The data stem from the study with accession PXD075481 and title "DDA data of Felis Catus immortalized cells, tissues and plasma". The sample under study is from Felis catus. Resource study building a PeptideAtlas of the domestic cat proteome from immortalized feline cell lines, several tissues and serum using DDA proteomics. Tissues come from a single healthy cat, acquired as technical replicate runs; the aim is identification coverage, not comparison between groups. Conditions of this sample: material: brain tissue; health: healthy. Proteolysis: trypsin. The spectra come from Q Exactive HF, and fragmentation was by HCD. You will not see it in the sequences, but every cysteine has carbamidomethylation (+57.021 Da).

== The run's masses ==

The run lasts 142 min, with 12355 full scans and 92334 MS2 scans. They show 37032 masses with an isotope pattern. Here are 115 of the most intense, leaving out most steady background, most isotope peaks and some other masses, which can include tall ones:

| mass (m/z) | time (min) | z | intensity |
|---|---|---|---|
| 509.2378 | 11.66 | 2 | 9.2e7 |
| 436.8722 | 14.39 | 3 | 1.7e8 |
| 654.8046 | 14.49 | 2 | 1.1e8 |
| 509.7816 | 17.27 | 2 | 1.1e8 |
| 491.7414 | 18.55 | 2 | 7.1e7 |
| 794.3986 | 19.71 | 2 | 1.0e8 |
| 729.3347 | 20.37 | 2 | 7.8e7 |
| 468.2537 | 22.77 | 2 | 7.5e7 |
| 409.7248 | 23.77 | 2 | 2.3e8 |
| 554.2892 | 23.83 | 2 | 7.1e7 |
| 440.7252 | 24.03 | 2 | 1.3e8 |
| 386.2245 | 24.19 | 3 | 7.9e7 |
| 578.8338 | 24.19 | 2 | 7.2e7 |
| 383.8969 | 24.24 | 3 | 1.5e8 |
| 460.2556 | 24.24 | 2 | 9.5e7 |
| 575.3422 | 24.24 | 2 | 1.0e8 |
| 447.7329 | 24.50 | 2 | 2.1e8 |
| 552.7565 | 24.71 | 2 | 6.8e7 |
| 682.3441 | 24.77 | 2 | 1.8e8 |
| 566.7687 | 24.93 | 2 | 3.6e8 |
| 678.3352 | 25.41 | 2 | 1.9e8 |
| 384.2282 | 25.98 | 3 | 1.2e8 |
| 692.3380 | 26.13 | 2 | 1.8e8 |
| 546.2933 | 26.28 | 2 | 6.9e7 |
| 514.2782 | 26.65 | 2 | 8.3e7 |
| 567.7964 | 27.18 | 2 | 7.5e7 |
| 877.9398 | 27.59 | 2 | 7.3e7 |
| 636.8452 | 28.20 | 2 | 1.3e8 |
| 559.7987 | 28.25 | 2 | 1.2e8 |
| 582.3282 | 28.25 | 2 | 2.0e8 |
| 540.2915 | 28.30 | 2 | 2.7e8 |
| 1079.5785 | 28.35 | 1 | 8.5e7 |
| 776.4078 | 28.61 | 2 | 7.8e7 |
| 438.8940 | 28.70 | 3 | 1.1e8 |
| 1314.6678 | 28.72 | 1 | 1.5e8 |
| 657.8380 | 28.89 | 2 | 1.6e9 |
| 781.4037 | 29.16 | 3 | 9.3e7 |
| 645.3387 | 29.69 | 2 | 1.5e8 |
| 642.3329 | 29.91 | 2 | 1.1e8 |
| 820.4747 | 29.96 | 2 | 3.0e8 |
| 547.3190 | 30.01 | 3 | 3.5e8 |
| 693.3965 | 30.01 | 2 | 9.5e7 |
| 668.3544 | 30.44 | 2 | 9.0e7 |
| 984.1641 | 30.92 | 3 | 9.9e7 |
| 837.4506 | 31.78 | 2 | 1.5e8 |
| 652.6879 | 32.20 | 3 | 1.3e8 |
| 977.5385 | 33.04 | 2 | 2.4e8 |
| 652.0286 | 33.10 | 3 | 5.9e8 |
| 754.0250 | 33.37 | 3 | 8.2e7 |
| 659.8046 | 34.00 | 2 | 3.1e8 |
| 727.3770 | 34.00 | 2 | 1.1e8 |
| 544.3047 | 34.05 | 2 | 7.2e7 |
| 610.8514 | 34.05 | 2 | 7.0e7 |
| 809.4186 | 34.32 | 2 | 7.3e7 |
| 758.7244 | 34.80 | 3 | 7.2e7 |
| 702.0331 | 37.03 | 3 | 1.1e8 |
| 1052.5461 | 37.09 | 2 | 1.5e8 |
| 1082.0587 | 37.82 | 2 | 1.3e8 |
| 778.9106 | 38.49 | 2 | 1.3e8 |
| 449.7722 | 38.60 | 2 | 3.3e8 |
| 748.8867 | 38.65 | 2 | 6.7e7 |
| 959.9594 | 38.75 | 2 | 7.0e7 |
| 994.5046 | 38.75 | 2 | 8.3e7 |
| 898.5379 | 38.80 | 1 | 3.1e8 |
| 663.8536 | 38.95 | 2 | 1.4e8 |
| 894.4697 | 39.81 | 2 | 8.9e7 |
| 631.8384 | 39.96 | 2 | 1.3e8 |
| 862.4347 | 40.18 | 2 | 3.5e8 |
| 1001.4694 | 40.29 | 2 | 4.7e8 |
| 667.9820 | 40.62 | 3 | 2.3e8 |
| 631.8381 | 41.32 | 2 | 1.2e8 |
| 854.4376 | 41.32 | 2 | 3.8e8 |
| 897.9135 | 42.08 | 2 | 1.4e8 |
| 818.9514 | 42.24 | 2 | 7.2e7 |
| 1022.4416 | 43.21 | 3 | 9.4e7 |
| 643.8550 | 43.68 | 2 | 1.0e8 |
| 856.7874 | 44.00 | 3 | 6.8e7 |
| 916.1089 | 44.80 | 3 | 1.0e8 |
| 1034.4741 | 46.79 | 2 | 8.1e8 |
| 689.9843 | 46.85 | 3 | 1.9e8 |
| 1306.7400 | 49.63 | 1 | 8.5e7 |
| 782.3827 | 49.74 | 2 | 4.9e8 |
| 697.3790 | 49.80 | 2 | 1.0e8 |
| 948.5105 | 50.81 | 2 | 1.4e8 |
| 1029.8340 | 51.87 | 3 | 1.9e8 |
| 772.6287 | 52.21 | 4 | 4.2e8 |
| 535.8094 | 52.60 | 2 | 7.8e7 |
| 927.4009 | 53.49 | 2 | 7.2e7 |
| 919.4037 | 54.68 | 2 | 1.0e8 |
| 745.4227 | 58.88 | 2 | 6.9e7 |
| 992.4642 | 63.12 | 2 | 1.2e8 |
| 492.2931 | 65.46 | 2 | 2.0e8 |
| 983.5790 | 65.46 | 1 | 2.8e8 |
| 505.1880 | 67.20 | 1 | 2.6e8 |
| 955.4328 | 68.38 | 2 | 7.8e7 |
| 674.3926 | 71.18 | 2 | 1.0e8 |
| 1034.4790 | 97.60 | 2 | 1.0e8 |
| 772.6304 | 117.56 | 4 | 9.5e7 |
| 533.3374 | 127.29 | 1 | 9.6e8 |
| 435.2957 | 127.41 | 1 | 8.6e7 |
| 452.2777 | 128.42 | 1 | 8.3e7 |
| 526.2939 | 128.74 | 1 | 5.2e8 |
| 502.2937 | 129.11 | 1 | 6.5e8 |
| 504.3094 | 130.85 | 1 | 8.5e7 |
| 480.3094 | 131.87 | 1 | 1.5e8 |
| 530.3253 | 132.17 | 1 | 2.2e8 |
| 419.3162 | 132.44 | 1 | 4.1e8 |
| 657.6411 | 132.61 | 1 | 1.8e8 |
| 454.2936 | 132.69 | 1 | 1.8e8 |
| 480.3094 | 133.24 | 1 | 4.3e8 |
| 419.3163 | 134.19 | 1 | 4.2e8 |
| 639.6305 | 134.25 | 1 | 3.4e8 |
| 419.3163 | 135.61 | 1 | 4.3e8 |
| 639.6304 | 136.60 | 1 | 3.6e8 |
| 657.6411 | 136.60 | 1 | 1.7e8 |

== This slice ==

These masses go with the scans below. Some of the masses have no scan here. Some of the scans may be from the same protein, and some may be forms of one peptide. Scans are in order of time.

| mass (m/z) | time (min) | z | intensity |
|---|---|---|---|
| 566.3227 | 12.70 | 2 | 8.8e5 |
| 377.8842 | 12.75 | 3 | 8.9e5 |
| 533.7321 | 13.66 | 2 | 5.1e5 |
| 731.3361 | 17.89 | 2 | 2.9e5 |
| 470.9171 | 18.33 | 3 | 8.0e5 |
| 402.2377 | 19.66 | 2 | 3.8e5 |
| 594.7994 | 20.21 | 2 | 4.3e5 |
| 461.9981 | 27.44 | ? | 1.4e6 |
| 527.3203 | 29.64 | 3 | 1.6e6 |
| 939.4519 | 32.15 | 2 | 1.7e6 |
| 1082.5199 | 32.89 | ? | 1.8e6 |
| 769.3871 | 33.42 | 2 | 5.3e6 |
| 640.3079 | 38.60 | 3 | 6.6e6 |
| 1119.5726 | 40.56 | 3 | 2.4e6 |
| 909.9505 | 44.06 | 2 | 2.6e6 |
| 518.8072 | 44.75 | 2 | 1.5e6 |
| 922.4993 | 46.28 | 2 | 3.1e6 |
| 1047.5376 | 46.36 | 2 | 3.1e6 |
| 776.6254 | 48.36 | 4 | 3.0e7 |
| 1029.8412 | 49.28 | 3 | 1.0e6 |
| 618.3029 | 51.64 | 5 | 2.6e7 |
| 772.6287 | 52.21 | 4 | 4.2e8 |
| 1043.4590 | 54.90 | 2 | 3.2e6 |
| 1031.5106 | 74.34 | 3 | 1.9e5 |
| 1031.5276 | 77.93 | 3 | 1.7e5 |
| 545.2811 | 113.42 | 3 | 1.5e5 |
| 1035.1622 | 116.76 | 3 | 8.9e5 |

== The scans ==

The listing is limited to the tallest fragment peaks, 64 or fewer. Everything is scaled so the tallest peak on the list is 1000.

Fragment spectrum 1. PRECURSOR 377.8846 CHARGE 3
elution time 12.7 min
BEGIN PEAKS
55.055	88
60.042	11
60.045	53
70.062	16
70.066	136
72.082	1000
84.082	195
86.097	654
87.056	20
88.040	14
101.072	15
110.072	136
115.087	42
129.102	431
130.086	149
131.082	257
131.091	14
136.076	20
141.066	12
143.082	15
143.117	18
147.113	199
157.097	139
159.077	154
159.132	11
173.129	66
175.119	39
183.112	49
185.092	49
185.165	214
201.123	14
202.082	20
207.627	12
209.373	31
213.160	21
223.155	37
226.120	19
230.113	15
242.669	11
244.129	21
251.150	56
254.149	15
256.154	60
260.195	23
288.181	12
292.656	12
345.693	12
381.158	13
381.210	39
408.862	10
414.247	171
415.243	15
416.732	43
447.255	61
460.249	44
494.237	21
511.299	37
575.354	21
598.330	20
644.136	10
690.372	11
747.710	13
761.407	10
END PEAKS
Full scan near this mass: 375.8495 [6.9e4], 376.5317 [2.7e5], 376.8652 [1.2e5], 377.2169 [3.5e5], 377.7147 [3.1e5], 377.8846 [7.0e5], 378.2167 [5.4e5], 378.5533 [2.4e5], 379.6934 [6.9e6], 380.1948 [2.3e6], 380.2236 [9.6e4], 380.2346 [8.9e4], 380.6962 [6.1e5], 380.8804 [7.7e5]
Suggested sequence: VLSAADKSNVK
Reliability: 99%
Also possible: none close
Interpreted peaks:
  60.05 Imm-S
  72.08 Imm-V
  84.08 Imm-K-NH3
  86.10 Imm-L/I
  87.06 Imm-N
  88.04 Imm-D
  115.09 internal AA-CO
  129.10 y1-H2O
  130.09 y1-NH3
  131.08 internal SA-CO
  131.09 y1-NH3 isotope
  141.07 internal SA-H2O
  143.08 internal AA
  147.11 y1
  159.08 internal SA
  173.13 internal LS-CO
  183.11 internal LS-H2O
  185.17 a2
  201.12 internal LS
  202.08 internal SN
  213.16 b2
  230.11 internal SAA
  244.13 internal DK
  288.18 y5^2+
  345.69 y6^2+
  381.21 y7^2+
  416.73 y8^2+
  447.26 y4
  460.25 y9^2+
  575.35 y5
  690.37 y6
  761.41 y7

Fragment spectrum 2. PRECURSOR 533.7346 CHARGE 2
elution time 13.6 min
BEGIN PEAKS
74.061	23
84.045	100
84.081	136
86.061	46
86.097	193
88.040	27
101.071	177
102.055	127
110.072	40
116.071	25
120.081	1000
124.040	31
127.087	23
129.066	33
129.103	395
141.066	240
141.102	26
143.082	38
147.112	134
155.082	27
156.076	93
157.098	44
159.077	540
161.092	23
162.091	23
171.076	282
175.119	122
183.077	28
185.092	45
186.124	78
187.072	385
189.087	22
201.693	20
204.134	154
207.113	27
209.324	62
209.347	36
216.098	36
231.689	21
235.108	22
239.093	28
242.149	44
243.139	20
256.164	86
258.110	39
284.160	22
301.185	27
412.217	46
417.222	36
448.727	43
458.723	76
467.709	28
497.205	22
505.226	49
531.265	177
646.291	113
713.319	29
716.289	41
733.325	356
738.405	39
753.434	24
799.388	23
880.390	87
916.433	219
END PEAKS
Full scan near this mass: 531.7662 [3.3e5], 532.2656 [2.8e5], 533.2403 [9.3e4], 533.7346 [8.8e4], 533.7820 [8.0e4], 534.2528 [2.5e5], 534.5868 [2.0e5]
Suggested sequence: DAFSDNNQR
Reliability: 99%
Also possible: none close
Interpreted peaks:
  84.05 Imm-Q-NH3
  88.04 a1
  101.07 Imm-Q
  120.08 Imm-F
  159.08 a2
  175.12 y1
  187.07 b2
  207.11 internal FS-CO
  235.11 internal FS
  417.22 y3
  467.71 y8-NH3^2+
  531.27 y4
  646.29 y5
  733.33 y6
  880.39 y7

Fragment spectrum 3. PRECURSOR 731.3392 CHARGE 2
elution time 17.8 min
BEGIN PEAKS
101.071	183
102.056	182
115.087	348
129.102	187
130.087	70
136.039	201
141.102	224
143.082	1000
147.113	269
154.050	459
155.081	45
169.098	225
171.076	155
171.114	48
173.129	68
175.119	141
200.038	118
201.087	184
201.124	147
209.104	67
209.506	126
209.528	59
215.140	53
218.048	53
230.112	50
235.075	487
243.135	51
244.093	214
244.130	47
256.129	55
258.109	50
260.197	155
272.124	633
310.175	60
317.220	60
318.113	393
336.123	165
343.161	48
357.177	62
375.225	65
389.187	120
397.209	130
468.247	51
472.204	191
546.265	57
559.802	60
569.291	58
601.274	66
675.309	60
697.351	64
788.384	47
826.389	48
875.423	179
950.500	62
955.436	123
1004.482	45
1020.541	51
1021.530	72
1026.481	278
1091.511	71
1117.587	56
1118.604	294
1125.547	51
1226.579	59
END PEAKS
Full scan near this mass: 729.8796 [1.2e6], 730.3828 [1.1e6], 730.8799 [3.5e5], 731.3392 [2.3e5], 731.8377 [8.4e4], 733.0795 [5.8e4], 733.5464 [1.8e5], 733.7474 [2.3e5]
Suggested sequence: LEQSESLEENQR
Reliability: 90%
Also possible: none close
Interpreted peaks:
  101.07 Imm-Q
  102.06 Imm-E
  175.12 y1
  215.14 a2
  243.14 b2
  546.27 y4
  601.27 y10-H2O^2+
  675.31 y5
  788.38 y6
  875.42 y7
  1004.48 y8
  1091.51 y9
Probable second peptide in the scan: SM(ox)TVAEEQTASYK, charge 2, m/z 730.83; its peaks: y1 147.11, b2 235.08, y2 310.18, b3 336.12, y3 397.21, y4 468.25, y5 569.29, y6 697.35, y8 955.44, y9 1026.48, y10 1125.55

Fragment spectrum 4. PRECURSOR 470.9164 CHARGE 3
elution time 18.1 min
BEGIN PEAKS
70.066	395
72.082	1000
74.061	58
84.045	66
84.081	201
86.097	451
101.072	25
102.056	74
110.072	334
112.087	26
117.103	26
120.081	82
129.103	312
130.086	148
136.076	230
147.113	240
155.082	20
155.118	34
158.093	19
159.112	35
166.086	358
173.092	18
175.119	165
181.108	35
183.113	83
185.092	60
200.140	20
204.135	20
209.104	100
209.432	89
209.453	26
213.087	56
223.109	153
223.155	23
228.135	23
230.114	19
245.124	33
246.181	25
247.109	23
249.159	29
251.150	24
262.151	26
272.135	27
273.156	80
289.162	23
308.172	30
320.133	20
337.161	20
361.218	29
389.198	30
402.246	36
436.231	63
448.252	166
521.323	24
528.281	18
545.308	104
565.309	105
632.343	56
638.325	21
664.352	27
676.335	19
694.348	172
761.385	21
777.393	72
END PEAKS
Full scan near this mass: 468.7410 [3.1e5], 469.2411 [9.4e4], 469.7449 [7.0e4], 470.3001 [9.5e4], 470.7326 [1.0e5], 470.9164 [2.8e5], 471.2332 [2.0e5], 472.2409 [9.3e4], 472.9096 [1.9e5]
Suggested sequence: VQAHITESPSVSR
Reliability: 99%
Also possible: none close
Interpreted peaks:
  70.07 Imm-P
  72.08 Imm-V
  74.06 Imm-T
  84.05 Imm-E-H2O
  86.10 Imm-L/I
  101.07 Imm-Q
  102.06 Imm-E
  110.07 Imm-H
  112.09 Imm-R-NH3
  158.09 y1-NH3
  175.12 y1
  181.11 internal AH-CO
  185.09 internal SP
  200.14 a2
  209.10 internal AH
  223.16 internal HI-CO
  228.14 b2
  245.12 y2-NH3
  251.15 internal HI
  262.15 y2
  273.16 y5^2+
  337.16 internal QAH
  361.22 y3
  436.23 b4
  448.25 y4
  528.28 y5-NH3
  545.31 y5
  632.34 y6
  761.39 y7

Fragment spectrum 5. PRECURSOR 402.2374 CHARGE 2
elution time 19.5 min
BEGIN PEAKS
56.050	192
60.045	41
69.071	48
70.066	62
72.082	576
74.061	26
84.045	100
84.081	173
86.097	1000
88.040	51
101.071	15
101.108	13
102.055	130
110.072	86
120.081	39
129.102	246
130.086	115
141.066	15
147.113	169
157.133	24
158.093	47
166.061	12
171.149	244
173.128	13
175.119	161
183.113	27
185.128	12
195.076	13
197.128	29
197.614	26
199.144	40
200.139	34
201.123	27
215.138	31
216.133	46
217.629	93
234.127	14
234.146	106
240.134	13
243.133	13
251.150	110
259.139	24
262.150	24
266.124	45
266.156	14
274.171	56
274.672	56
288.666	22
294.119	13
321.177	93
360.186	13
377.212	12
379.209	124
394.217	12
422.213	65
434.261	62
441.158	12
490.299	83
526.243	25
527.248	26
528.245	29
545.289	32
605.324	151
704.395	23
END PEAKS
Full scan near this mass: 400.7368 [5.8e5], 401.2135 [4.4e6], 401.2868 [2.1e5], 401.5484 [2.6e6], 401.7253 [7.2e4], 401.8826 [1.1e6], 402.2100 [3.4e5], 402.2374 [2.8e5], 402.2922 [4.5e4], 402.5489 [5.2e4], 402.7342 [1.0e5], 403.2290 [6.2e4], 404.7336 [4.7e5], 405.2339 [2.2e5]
Suggested sequence: VVDLTTR
Reliability: 98%
Also possible: none close
Interpreted peaks:
  72.08 Imm-V
  74.06 Imm-T
  86.10 Imm-L/I
  88.04 Imm-D
  158.09 y1-NH3
  171.15 a2
  175.12 y1
  197.13 internal LT-H2O
  199.14 b2
  215.14 internal LT
  259.14 y2-NH3
  360.19 y3-NH3
  377.21 y3
  490.30 y4
  605.32 y5
  704.40 y6

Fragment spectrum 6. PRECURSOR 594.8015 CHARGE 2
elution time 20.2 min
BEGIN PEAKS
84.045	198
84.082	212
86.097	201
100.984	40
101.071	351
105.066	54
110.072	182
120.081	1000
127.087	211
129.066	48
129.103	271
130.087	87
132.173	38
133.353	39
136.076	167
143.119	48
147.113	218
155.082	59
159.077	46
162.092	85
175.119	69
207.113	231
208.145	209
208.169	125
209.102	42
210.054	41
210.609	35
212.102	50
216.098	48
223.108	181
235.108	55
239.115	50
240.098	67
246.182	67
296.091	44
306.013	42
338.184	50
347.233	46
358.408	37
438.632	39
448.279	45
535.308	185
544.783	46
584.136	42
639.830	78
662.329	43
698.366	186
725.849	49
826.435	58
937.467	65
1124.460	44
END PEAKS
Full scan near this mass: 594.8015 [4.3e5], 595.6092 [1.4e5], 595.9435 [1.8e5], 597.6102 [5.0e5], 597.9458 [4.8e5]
Suggested sequence: FSQQYSTTVK
Reliability: 99%
Also possible: none close
Interpreted peaks:
  84.05 Imm-Q-NH3
  84.08 Imm-K-NH3
  101.07 Imm-Q
  120.08 Imm-F
  129.10 y1-H2O
  130.09 y1-NH3
  136.08 Imm-Y
  147.11 y1
  207.11 a2
  216.10 internal SQ
  235.11 b2
  246.18 y2
  347.23 y3
  448.28 y4
  535.31 y5
  698.37 y6
  826.44 y7
  937.47 y8-NH3

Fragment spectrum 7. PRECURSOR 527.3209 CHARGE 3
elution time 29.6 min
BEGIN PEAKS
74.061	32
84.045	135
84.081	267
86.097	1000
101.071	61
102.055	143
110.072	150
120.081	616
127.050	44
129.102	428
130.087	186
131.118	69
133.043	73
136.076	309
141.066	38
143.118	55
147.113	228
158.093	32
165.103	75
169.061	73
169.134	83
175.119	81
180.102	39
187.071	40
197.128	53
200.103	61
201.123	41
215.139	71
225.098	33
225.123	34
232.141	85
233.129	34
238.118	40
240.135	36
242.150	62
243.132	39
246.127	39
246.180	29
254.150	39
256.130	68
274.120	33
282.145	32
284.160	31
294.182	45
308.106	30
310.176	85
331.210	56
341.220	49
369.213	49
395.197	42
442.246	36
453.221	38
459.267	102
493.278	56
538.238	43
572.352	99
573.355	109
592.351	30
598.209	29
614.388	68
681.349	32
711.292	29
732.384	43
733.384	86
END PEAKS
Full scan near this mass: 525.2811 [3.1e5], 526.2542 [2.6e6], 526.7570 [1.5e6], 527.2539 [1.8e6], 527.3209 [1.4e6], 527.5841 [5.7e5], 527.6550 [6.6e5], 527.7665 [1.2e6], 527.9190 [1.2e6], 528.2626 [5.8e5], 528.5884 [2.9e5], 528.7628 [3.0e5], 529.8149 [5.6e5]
Suggested sequence: IQAEKPVSIPSAIVK
Reliability: 90%
Also possible: none close
Interpreted peaks:
  74.06 y1^2+
  84.05 Imm-E-H2O
  84.08 Imm-K-NH3
  86.10 Imm-L/I
  101.07 Imm-Q
  102.06 Imm-E
  129.10 y1-H2O
  130.09 y1-NH3
  147.11 y1
  225.12 b2-NH3
  238.12 internal PSA-H2O
  242.15 b2
  246.18 y2
  256.13 internal PSA
  284.16 internal PVS
  369.21 internal IPSA
  614.39 y6

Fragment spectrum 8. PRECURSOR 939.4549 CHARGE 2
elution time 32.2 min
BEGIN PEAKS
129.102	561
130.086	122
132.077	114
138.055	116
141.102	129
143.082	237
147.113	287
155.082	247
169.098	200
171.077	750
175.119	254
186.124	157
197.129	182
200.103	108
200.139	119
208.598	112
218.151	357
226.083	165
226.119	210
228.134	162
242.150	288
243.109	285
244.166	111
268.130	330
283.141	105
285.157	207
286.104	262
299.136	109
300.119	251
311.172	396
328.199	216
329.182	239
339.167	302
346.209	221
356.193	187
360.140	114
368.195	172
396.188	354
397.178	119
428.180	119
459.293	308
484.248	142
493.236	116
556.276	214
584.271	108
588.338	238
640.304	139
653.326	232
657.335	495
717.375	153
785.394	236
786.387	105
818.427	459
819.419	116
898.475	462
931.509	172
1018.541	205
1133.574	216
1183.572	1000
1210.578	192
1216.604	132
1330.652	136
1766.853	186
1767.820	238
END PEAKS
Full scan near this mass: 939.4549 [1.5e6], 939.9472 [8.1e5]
Suggested sequence: AGINQNM(ox)DSITEELQAK
Reliability: 99%
Also possible: none close
Interpreted peaks:
  129.10 y1-H2O
  130.09 y1-NH3
  147.11 y1
  200.14 y2-H2O
  218.15 y2
  242.15 b3
  285.16 internal GIN
  328.20 y3-H2O
  329.18 y3-NH3
  339.17 b4-NH3
  346.21 y3
  356.19 b4
  360.14 internal TEE
  459.29 y4
  484.25 b5
  588.34 y5
  717.38 y6
  818.43 y7
  931.51 y8
  1018.54 y9
  1133.57 y10
  1216.60 y11-CH4SO
  1330.65 y12-CH4SO

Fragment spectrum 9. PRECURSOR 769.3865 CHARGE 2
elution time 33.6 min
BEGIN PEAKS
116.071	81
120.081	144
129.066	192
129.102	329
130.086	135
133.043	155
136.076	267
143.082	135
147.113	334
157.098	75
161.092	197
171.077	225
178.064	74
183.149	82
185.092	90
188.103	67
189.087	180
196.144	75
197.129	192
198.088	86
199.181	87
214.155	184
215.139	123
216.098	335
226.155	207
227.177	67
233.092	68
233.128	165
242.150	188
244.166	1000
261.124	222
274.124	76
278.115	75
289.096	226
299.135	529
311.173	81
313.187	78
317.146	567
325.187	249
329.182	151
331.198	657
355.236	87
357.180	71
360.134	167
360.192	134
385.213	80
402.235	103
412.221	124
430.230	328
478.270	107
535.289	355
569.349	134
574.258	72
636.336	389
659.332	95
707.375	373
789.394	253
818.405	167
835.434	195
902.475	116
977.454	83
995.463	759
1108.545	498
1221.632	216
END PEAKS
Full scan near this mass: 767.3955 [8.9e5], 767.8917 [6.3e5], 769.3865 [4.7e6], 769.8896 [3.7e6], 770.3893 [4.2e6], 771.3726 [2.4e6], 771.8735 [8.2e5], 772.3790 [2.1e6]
Suggested sequence: TSQLLCQATGFSPK
Reliability: 99%
Also possible: none close
Interpreted peaks:
  120.08 Imm-F
  129.10 y1-H2O
  130.09 y1-NH3
  133.04 Imm-C(cam)
  147.11 y1
  157.10 internal SP-CO
  161.09 a2
  171.08 b2-H2O
  185.09 internal SP
  188.10 internal SQ-CO
  189.09 b2
  198.09 internal SQ-H2O
  199.18 internal LL-CO
  214.16 internal QL-CO
  216.10 internal SQ
  226.16 y2-H2O
  227.18 internal LL
  242.15 internal QL
  244.17 y2
  274.12 internal LC
  289.10 internal CQ
  299.14 b3-H2O
  311.17 internal SQL-H2O
  313.19 y3-H2O
  317.15 b3
  329.18 internal SQL
  331.20 y3
  355.24 internal QLL
  360.13 internal CQA
  402.24 a4
  412.22 b4-H2O
  430.23 b4
  478.27 y4
  535.29 y5
  636.34 y6
  707.38 y7
  818.41 y8-NH3
  835.43 y8
  977.45 y9-H2O
  995.46 y9
  1108.55 y10
  1221.63 y11

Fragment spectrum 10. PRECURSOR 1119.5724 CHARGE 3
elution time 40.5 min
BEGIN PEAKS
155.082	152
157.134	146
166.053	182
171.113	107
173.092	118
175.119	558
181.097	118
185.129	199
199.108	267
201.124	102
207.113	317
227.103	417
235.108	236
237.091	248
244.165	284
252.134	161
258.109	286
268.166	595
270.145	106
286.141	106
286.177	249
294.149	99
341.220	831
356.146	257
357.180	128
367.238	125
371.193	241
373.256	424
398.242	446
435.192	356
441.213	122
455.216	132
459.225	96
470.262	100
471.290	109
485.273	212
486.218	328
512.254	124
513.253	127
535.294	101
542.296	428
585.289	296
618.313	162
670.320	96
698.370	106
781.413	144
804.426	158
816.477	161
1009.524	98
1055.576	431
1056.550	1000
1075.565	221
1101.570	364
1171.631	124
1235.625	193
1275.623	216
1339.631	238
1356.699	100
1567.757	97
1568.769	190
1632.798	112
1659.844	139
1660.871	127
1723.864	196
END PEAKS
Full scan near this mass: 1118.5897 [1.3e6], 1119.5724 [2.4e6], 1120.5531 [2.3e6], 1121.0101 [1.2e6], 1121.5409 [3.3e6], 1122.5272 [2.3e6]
Suggested sequence: VADALTQAVAHM(ox)DDLPTAM(ox)SALSDLHAYKLR
Reliability: 60%
Also possible: none of these (prob. 40%)
Interpreted peaks:
  171.11 b2
  175.12 y1
  286.14 b3
  357.18 b4
  470.26 b5
  670.32 b13^2+
  1009.52 y18^2+
  1339.63 b13
  1567.76 b15

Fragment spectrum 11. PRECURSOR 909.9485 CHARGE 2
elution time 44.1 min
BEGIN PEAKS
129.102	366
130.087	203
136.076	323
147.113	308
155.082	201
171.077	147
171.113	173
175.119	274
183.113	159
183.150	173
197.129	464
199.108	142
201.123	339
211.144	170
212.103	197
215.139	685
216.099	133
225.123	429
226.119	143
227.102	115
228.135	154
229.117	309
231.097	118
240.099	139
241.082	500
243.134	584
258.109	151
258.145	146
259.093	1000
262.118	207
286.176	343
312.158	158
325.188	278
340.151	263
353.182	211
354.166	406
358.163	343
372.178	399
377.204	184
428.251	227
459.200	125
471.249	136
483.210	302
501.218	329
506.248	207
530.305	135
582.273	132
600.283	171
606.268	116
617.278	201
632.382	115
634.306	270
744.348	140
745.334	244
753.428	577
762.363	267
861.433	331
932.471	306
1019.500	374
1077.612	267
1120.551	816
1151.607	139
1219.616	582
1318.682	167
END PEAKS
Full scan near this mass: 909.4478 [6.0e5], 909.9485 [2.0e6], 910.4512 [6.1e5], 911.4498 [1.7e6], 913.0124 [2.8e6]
Suggested sequence: ELEEVVTSAVQQETEK
Reliability: 99%
Also possible: none close
Interpreted peaks:
  129.10 y1-H2O
  130.09 y1-NH3
  147.11 y1
  171.11 internal AV
  183.11 internal VT-H2O
  201.12 internal VT
  215.14 a2
  225.12 b2-H2O
  228.14 internal VQ
  229.12 internal EV
  231.10 internal ET
  240.10 internal QE-H2O
  241.08 internal EE-H2O
  243.13 b2
  258.11 internal QE
  258.15 y2-H2O
  259.09 internal EE
  340.15 internal EEV-H2O
  354.17 b3-H2O
  358.16 internal EEV
  372.18 b3
  377.20 y3
  471.25 internal LEEV
  483.21 b4-H2O
  501.22 b4
  506.25 y4
  582.27 b5-H2O
  600.28 b5
  617.28 y5-NH3
  634.31 y5
  744.35 y6-H2O
  745.33 y6-NH3
  762.36 y6
  861.43 y7
  932.47 y8
  1019.50 y9
  1120.55 y10
  1219.62 y11
  1318.68 y12

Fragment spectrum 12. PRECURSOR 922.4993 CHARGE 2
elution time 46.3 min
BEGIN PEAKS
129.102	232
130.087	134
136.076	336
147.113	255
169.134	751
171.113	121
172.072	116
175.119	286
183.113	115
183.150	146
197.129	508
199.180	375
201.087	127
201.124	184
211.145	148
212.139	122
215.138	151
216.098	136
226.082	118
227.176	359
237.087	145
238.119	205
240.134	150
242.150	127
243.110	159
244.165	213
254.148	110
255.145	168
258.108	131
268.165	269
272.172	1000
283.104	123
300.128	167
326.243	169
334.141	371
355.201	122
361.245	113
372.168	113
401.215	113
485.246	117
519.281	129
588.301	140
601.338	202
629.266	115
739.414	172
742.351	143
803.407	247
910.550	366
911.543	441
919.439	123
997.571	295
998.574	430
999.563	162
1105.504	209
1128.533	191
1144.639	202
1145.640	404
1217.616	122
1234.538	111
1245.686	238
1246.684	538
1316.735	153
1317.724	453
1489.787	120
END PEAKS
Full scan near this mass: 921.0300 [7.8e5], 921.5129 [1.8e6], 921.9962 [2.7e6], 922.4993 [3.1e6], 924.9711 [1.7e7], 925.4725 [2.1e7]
Suggested sequence: GTPVASLDLEQEELTIK picked at isotope +1
Reliability: 45%
Also possible: RVVILTVEERETM(ox)PR (prob. 10%); none of these (prob. 45%)
Interpreted peaks for the leading candidate:
  129.10 y1-H2O
  130.09 y1-NH3
  147.11 y1
  238.12 b3-H2O
  355.20 b4
  361.25 y3
  1217.62 y10

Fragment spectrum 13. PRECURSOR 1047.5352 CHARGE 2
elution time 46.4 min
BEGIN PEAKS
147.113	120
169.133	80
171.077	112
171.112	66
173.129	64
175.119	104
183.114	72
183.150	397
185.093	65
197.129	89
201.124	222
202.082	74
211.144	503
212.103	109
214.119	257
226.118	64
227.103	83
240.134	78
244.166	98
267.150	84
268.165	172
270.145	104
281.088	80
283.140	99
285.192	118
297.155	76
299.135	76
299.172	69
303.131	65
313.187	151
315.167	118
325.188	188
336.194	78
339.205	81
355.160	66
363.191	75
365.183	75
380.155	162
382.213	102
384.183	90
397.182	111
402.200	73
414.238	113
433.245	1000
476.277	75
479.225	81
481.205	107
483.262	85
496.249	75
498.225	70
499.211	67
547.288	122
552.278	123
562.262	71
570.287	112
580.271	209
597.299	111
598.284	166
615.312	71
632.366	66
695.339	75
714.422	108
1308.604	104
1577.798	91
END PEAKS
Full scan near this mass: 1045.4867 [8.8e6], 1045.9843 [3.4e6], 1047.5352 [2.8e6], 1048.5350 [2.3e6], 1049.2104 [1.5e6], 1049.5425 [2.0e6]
Suggested sequence: IGQSLSSLTCSAEQGVLSEK
Reliability: 90%
Also possible: none close
Interpreted peaks:
  147.11 y1
  171.11 b2
  299.17 b3
  363.19 y3
  476.28 y4
  632.37 y6
  1308.60 y12

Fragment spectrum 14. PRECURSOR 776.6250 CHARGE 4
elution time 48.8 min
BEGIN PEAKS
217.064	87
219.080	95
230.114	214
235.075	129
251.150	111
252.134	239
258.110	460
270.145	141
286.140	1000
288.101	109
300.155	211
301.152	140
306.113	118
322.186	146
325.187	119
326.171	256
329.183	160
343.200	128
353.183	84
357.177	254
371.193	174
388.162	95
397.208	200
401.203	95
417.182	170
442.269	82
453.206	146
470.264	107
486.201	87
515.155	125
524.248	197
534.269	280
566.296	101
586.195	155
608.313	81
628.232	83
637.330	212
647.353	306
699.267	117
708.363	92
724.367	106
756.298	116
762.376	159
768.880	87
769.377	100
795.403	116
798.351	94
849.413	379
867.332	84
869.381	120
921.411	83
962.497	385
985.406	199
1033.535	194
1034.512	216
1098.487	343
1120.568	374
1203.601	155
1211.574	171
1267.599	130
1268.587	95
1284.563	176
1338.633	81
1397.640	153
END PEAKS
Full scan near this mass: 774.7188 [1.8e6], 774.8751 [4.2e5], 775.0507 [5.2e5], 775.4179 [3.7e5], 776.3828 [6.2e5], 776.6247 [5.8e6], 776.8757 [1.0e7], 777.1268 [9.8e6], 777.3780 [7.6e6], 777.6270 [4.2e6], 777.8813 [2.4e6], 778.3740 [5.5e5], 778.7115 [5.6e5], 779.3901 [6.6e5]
Suggested sequence: VADALTQAVAHMDDLPTAM(diox)SALSDLH(ox)AYK
Reliability: 40%
Also possible: none of these (prob. 60%)
Interpreted peaks:
  252.13 internal PTA-H2O
  258.11 internal ADA
  270.15 internal PTA
  286.14 b3
  300.16 internal DAL
  301.15 internal TQA
  325.19 internal LTQ-H2O
  326.17 internal DLP
  329.18 a4
  343.20 internal LTQ
  357.18 b4
  371.19 internal ADAL
  388.16 internal H(ox)AY
  401.20 internal DALT
  442.27 a5
  470.26 b5
  534.27 y4
  647.35 y5
  762.38 y6
  849.41 y7
  962.50 y8
  1033.54 y9
  1120.57 y10

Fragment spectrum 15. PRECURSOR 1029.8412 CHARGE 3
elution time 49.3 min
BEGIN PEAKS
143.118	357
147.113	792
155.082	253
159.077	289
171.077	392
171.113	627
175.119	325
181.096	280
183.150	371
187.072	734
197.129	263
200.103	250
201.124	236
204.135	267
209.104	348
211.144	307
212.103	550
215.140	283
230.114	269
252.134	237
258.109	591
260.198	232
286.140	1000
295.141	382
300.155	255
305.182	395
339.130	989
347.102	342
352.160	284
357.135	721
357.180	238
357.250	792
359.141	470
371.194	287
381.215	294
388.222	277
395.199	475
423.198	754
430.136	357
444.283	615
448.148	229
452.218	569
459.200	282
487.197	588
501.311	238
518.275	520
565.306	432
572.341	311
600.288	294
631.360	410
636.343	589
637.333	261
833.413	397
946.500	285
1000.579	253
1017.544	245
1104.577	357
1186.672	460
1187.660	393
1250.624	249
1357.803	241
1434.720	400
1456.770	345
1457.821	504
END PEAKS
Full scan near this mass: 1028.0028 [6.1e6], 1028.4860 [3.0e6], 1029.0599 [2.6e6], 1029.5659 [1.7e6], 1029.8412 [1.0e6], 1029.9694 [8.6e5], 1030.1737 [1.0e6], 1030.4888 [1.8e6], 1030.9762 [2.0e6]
Suggested sequence: VADALTQAVAHM(ox)DDLPTAM(ox)SALSDLHAYK
Reliability: 90%
Also possible: none close
Interpreted peaks:
  143.12 a2
  147.11 y1
  171.11 b2
  258.11 internal ADA
  286.14 b3
  300.16 internal DAL
  357.18 b4
  371.19 internal ADAL
  381.22 y3
  518.28 y4
  631.36 y5
  833.41 y7
  946.50 y8
  1017.54 y9
  1104.58 y10
Probable second peptide in the scan: ADCTITM(ox)ADSDLLALM(ox)TGK, charge 2, m/z 1029.98; its peaks: b2 187.07, y2 204.14, y3 305.18, b3 347.10, b4 448.15, y4 452.22, y5 565.31, y6 636.34

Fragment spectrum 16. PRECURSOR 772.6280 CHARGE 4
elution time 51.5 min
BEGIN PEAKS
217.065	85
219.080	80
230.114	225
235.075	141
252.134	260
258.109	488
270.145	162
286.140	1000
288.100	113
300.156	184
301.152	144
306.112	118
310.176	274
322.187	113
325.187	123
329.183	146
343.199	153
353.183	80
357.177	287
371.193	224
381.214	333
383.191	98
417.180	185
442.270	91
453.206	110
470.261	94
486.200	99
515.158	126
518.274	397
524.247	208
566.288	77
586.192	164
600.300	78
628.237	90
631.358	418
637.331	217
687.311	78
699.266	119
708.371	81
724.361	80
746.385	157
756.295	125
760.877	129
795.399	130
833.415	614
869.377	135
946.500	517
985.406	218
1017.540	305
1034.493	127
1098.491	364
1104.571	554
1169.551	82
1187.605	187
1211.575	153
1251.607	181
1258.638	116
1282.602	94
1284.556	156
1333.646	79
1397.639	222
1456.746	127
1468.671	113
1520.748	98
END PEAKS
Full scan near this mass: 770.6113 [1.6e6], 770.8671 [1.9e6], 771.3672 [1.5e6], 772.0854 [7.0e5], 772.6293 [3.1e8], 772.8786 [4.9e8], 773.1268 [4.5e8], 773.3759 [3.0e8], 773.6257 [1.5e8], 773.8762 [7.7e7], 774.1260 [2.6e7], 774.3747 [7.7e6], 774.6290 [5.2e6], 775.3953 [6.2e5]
The same neutral mass as scan 15, at another charge, but 2 min later. The peaks in common include that scan's b4, y3, y4, y5, y7, y8, y9 and y10.
Suggested sequence: VADALTQAVAHM(ox)DDLPTAM(ox)SALSDLHAYK
Reliability: 99%
Also possible: none close
Interpreted peaks:
  217.07 internal M(ox)S-H2O
  219.08 internal AM(ox)
  230.11 internal TQ
  235.08 internal M(ox)S
  252.13 internal PTA-H2O
  258.11 internal ADA
  270.15 internal PTA
  286.14 b3
  288.10 internal AM(ox)S-H2O
  300.16 internal DAL
  301.15 internal TQA
  306.11 internal AM(ox)S
  310.18 y2
  322.19 internal LHA
  325.19 internal LTQ-H2O
  329.18 a4
  343.20 internal LTQ
  357.18 b4
  371.19 internal ADAL
  381.21 y3
  417.18 internal PTAM(ox)
  442.27 a5
  470.26 b5
  515.16 internal HM(ox)DD
  518.27 y4
  631.36 y5
  746.39 y6
  760.88 y14^2+
  833.42 y7
  946.50 y8
  1017.54 y9
  1104.57 y10
  1187.61 y11-CH4SO
  1251.61 y11
  1258.64 y12-CH4SO
  1456.75 y14-CH4SO
  1520.75 y14

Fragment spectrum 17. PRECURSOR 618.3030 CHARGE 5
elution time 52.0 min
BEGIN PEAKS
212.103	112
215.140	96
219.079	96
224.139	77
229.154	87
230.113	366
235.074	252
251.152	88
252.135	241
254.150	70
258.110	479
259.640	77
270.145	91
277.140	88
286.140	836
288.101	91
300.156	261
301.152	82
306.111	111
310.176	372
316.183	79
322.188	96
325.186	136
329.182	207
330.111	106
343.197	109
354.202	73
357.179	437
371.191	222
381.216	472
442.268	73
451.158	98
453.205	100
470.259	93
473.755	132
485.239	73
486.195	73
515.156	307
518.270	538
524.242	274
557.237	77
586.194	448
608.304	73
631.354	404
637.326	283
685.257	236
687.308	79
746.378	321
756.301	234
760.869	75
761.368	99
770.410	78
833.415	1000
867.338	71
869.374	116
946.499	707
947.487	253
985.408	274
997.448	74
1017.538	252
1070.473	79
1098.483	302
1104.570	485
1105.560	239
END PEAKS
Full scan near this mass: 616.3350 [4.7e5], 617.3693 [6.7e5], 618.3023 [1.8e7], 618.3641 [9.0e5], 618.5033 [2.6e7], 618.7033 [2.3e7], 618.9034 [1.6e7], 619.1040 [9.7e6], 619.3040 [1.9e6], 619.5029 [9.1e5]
Same neutral mass as scan 16, in a different charge state. The peaks in common include scan 16's y4, y5, y6, y7, y8, y9, y10 and y14^2+.
Suggested sequence: VADALTQAVAHM(ox)DDLPTAM(ox)SALSDLHAYK
Reliability: 99%
Also possible: none close
Interpreted peaks:
  212.10 internal TQ-H2O
  215.14 internal LT
  219.08 internal AM(ox)
  230.11 internal TQ
  235.07 internal M(ox)S
  251.15 internal LH
  252.14 internal PTA-H2O
  258.11 internal ADA
  259.64 y4^2+
  270.15 internal PTA
  286.14 b3
  288.10 internal AM(ox)S-H2O
  300.16 internal DAL
  301.15 internal TQA
  306.11 internal AM(ox)S
  310.18 y2
  316.18 y5^2+
  322.19 internal LHA
  325.19 internal LTQ-H2O
  329.18 a4
  343.20 internal LTQ
  357.18 b4
  371.19 internal ADAL
  381.22 y3
  442.27 a5
  470.26 b5
  473.76 y8^2+
  515.16 internal HM(ox)DD
  518.27 y4
  631.35 y5
  746.38 y6
  760.87 y14^2+
  761.37 y14^2+ isotope
  770.41 b8
  833.42 y7
  946.50 y8
  997.45 y18-NH3^2+
  1017.54 y9
  1104.57 y10

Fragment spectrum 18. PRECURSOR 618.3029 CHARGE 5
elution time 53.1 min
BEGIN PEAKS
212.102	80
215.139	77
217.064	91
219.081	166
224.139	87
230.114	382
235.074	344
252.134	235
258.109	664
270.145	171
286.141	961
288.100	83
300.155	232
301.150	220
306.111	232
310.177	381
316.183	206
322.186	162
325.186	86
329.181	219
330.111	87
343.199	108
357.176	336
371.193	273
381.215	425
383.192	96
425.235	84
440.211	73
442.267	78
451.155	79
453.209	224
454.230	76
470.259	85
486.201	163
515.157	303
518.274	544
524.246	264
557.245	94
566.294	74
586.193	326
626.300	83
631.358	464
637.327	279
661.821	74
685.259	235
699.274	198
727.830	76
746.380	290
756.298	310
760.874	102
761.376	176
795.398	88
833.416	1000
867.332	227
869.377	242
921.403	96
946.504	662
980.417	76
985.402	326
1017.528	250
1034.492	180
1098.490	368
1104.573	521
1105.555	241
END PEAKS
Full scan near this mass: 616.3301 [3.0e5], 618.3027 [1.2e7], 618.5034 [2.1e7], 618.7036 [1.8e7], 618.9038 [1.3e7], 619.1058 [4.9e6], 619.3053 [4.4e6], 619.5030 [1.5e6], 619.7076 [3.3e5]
The same precursor as scan 17. Shared peaks include that scan's y5, y5^2+, y6, y7, y8, y9, y10 and y14^2+.
Suggested sequence: VADALTQAVAHM(ox)DDLPTAM(ox)SALSDLHAYK
Reliability: 99%
Also possible: none close
Interpreted peaks:
  212.10 internal TQ-H2O
  215.14 internal LT
  217.06 internal M(ox)S-H2O
  219.08 internal AM(ox)
  230.11 internal TQ
  235.07 internal M(ox)S
  252.13 internal PTA-H2O
  258.11 internal ADA
  270.15 internal PTA
  286.14 b3
  288.10 internal AM(ox)S-H2O
  300.16 internal DAL
  301.15 internal TQA
  306.11 internal AM(ox)S
  310.18 y2
  316.18 y5^2+
  322.19 internal LHA
  325.19 internal LTQ-H2O
  329.18 a4
  343.20 internal LTQ
  357.18 b4
  371.19 internal ADAL
  381.22 y3
  442.27 a5
  453.21 internal SDLH
  470.26 b5
  515.16 internal HM(ox)DD
  518.27 y4
  626.30 y11^2+
  631.36 y5
  661.82 y12^2+
  727.83 b14^2+
  746.38 y6
  760.87 y14^2+
  761.38 y14^2+ isotope
  833.42 y7
  946.50 y8
  1017.53 y9
  1104.57 y10

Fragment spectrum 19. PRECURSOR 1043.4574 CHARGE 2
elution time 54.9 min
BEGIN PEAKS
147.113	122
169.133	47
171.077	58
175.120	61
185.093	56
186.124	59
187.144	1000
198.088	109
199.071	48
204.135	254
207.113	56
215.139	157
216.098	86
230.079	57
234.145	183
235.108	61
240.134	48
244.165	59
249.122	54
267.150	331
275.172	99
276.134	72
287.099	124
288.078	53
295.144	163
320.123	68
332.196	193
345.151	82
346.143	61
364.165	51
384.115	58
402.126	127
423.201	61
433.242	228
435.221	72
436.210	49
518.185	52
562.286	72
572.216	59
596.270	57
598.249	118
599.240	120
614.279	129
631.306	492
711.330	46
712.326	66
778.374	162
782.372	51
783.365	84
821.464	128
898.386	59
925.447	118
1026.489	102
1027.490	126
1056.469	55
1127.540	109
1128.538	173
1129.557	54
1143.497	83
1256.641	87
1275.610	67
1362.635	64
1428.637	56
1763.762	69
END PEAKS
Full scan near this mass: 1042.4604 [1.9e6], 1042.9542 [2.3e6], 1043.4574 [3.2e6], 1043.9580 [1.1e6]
Suggested sequence: no confident match

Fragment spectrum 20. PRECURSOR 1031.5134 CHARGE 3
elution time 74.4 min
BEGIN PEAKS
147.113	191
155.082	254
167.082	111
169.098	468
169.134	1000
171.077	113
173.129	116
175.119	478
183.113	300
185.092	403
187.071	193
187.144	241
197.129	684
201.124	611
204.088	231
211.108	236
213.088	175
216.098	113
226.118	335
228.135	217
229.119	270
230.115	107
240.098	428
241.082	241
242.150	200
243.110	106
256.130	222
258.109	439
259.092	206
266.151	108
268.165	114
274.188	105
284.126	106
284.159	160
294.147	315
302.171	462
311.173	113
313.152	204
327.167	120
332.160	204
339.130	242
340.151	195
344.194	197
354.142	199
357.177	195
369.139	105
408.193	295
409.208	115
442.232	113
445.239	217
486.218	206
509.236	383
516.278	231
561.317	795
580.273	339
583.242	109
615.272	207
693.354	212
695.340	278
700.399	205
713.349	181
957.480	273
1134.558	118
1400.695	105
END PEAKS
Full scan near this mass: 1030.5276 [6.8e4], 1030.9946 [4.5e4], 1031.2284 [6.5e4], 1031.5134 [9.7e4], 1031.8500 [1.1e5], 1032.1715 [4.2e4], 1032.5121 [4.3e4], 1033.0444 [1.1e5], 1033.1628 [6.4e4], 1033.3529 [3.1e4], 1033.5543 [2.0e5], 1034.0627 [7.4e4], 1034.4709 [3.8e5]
Suggested sequence: EVEQNLEEEQVTSLSSGVIQEALATNM(ox)K
Reliability: 90%
Also possible: none close
Interpreted peaks:
  147.11 y1
  201.12 a2
  211.11 b2-H2O
  229.12 b2
  284.16 internal TSL-H2O
  294.15 y2
  302.17 internal TSL
  340.15 b3-H2O
  344.19 y3-CH4SO
  357.18 internal VEQ
  408.19 y3
  442.23 internal IQEA
  445.24 y4-CH4SO
  486.22 b4
  509.24 y4
  516.28 y5-CH4SO
  580.27 y5
  583.24 b5-NH3
  693.35 y6
  695.34 b6-H2O
  700.40 y7-CH4SO
  713.35 b6

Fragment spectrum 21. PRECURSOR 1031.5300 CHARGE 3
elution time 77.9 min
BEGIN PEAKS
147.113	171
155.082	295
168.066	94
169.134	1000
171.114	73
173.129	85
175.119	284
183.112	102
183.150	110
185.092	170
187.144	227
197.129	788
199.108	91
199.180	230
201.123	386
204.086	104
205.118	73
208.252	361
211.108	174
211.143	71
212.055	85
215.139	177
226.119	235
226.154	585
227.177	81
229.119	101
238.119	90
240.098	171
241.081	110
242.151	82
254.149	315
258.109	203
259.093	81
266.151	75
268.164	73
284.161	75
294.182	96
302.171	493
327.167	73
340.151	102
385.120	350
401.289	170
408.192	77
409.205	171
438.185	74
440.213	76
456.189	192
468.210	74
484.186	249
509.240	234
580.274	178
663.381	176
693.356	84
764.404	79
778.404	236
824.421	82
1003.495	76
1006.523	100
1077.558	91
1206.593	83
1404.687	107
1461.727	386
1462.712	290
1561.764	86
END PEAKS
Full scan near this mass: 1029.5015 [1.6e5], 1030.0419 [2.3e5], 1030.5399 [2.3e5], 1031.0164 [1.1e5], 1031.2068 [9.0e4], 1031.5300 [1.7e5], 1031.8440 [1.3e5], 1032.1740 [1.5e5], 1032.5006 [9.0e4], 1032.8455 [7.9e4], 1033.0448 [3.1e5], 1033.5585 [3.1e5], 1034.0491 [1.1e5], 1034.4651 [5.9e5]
Same precursor as scan 20, but 4 min later. The peaks in common include that scan's b2, y1, y3, y4, y5 and y6.
Suggested sequence: EVEQNLEEEQVTSLSSGVIQEALATNM(ox)K
Reliability: 90%
Also possible: none close
Interpreted peaks:
  147.11 y1
  201.12 a2
  211.11 b2-H2O
  229.12 b2
  340.15 b3-H2O
  408.19 y3
  468.21 b4-H2O
  509.24 y4
  580.27 y5
  693.36 y6
  764.40 y7
  824.42 y16-NH3^2+
  1003.50 y9-H2O

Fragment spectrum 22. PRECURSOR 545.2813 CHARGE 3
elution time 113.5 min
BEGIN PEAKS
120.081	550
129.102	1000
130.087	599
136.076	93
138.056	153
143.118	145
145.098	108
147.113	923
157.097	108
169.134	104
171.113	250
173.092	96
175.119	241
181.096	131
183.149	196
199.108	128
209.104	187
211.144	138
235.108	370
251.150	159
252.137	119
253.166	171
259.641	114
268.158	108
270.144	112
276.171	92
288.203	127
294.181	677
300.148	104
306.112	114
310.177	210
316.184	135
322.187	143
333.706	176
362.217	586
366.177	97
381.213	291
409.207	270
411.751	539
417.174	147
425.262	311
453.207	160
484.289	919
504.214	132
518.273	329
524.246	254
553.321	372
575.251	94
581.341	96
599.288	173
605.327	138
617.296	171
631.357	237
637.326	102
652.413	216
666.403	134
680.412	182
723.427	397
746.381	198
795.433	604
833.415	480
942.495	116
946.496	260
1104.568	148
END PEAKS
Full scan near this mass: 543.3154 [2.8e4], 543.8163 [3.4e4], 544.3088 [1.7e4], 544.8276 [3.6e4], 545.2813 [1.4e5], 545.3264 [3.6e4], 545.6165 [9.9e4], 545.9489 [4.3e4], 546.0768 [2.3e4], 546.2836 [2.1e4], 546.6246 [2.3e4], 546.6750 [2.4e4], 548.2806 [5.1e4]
Compared with scan 18, this peptide measures about 1453.66 Da lighter. The peaks in common include scan 18's y3, y4, y5, y5^2+, y6, y7, y8 and y10.
Suggested sequence: LPTAM(ox)SALSDLHAYK
Reliability: 99%
Also possible: none close
Interpreted peaks:
  129.10 y1-H2O
  130.09 y1-NH3
  136.08 Imm-Y
  147.11 y1
  183.15 a2
  211.14 b2
  252.14 internal PTA-H2O
  259.64 y4^2+
  270.14 internal PTA
  294.18 b3-H2O
  306.11 internal AM(ox)S
  310.18 y2
  316.18 y5^2+
  322.19 internal LHA
  366.18 internal DLH
  381.21 y3
  453.21 internal SDLH
  504.21 internal PTAM(ox)S
  518.27 y4
  575.25 internal PTAM(ox)SA
  599.29 b6-H2O
  617.30 b6
  631.36 y5
  746.38 y6
  833.42 y7
  946.50 y8
  1104.57 y10

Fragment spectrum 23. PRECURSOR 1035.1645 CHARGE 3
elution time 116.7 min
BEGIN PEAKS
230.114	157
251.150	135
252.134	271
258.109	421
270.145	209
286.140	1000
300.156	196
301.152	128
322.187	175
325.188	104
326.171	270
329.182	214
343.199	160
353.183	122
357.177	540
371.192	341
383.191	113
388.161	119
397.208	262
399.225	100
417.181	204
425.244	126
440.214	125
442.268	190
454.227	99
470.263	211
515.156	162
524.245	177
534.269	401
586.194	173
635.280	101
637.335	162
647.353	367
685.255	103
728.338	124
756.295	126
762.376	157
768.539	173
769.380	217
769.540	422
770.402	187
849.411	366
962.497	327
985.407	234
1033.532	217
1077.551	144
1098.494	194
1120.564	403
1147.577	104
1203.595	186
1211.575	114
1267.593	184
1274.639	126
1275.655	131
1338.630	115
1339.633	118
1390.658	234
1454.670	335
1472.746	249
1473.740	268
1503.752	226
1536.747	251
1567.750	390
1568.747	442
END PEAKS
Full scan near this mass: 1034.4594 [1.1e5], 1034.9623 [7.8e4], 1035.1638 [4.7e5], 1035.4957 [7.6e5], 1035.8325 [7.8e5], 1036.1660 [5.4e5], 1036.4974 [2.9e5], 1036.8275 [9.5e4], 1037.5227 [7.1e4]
Suggested sequence: VADALTQAVAHMDDLPTAM(diox)SALSDLH(ox)AYK
Reliability: 35%
Also possible: none of these (prob. 65%)
Interpreted peaks:
  252.13 internal PTA-H2O
  258.11 internal ADA
  270.15 internal PTA
  286.14 b3
  300.16 internal DAL
  301.15 internal TQA
  325.19 internal LTQ-H2O
  326.17 internal DLP
  329.18 a4
  343.20 internal LTQ
  357.18 b4
  371.19 internal ADAL
  388.16 internal H(ox)AY
  442.27 a5
  470.26 b5
  534.27 y4
  647.35 y5
  728.34 y13^2+
  762.38 y6
  770.40 b8
  849.41 y7
  962.50 y8
  1033.53 y9
  1120.56 y10

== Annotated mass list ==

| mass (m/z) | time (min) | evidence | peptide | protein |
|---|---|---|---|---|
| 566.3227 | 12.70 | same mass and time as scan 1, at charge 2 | VLSAADKSNVK | HBA (or a close relative) |
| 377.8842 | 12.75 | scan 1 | VLSAADKSNVK | HBA (or a close relative) |
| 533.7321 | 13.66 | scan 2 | DAFSDNNQR | Ig-like domain-containing protein (A0ABI7Y275) |
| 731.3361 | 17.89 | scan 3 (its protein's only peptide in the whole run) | LEQSESLEENQR | NF1 (rests on one peptide) |
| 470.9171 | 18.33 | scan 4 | VQAHITESPSVSR | ANK1 |
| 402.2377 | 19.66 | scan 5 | VVDLTTR | Ig-like domain-containing protein (A0ABI7Y275) |
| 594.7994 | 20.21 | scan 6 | FSQQYSTTVK | MACF1 |
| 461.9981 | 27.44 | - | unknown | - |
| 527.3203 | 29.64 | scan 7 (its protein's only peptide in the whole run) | IQAEKPVSIPSAIVK | RTN3 (rests on one peptide) |
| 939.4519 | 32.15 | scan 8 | AGINQNM(ox)DSITEELQAK | MACF1 |
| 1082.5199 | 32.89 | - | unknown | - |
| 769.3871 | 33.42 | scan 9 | TSQLLCQATGFSPK | Ig-like domain-containing protein (A0ABI7Y275) |
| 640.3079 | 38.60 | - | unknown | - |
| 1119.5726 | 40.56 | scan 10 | VADALTQAVAHM(ox)DDLPTAM(ox)SALSDLHAYKLR (uncertain) | HBA (or a close relative), if the peptide is right |
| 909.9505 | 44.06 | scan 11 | ELEEVVTSAVQQETEK | MACF1 |
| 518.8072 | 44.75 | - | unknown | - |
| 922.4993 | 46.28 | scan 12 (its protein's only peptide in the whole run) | GTPVASLDLEQEELTIK picked at isotope +1 (only a guess) | RTN3, if the peptide is right (rests on one peptide) |
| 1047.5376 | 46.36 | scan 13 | IGQSLSSLTCSAEQGVLSEK | MACF1 |
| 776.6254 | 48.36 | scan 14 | VADALTQAVAHMDDLPTAM(diox)SALSDLH(ox)AYK (only a guess) | HBA (or a close relative), if the peptide is right |
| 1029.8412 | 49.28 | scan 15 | VADALTQAVAHM(ox)DDLPTAM(ox)SALSDLHAYK | HBA (or a close relative) |
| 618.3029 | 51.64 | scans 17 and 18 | VADALTQAVAHM(ox)DDLPTAM(ox)SALSDLHAYK | HBA (or a close relative) |
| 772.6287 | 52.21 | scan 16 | VADALTQAVAHM(ox)DDLPTAM(ox)SALSDLHAYK | HBA (or a close relative) |
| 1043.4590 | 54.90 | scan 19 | unknown | - |
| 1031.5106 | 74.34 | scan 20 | EVEQNLEEEQVTSLSSGVIQEALATNM(ox)K | MACF1 |
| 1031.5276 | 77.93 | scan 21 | EVEQNLEEEQVTSLSSGVIQEALATNM(ox)K | MACF1 |
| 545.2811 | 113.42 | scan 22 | LPTAM(ox)SALSDLHAYK | HBA (or a close relative) |
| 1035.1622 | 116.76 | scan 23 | VADALTQAVAHMDDLPTAM(diox)SALSDLH(ox)AYK (only a guess) | HBA (or a close relative), if the peptide is right |

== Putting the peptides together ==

- Scans 1, 15, 16, 17, 18 and 22: 3 peptides of Hemoglobin subunit alpha (HBA, P07405). These scans cover residues 1-11 and 62-90 of its 141 residues. Scans 10, 14 and 23 may belong here too.
- Scans 2, 5 and 9: 3 peptides of Ig-like domain-containing protein (A0ABI7Y275). These scans cover residues 98-120 and 224-230 of its 256 residues.
- Scans 6, 8, 11, 13, 20 and 21: 5 peptides of Microtubule actin crosslinking factor 1 (MACF1, A0ABI8AGN4). These scans cover residues 1371-1380, 3754-3769, 4154-4181, 5014-5030 and 5540-5559 of its 7584 residues.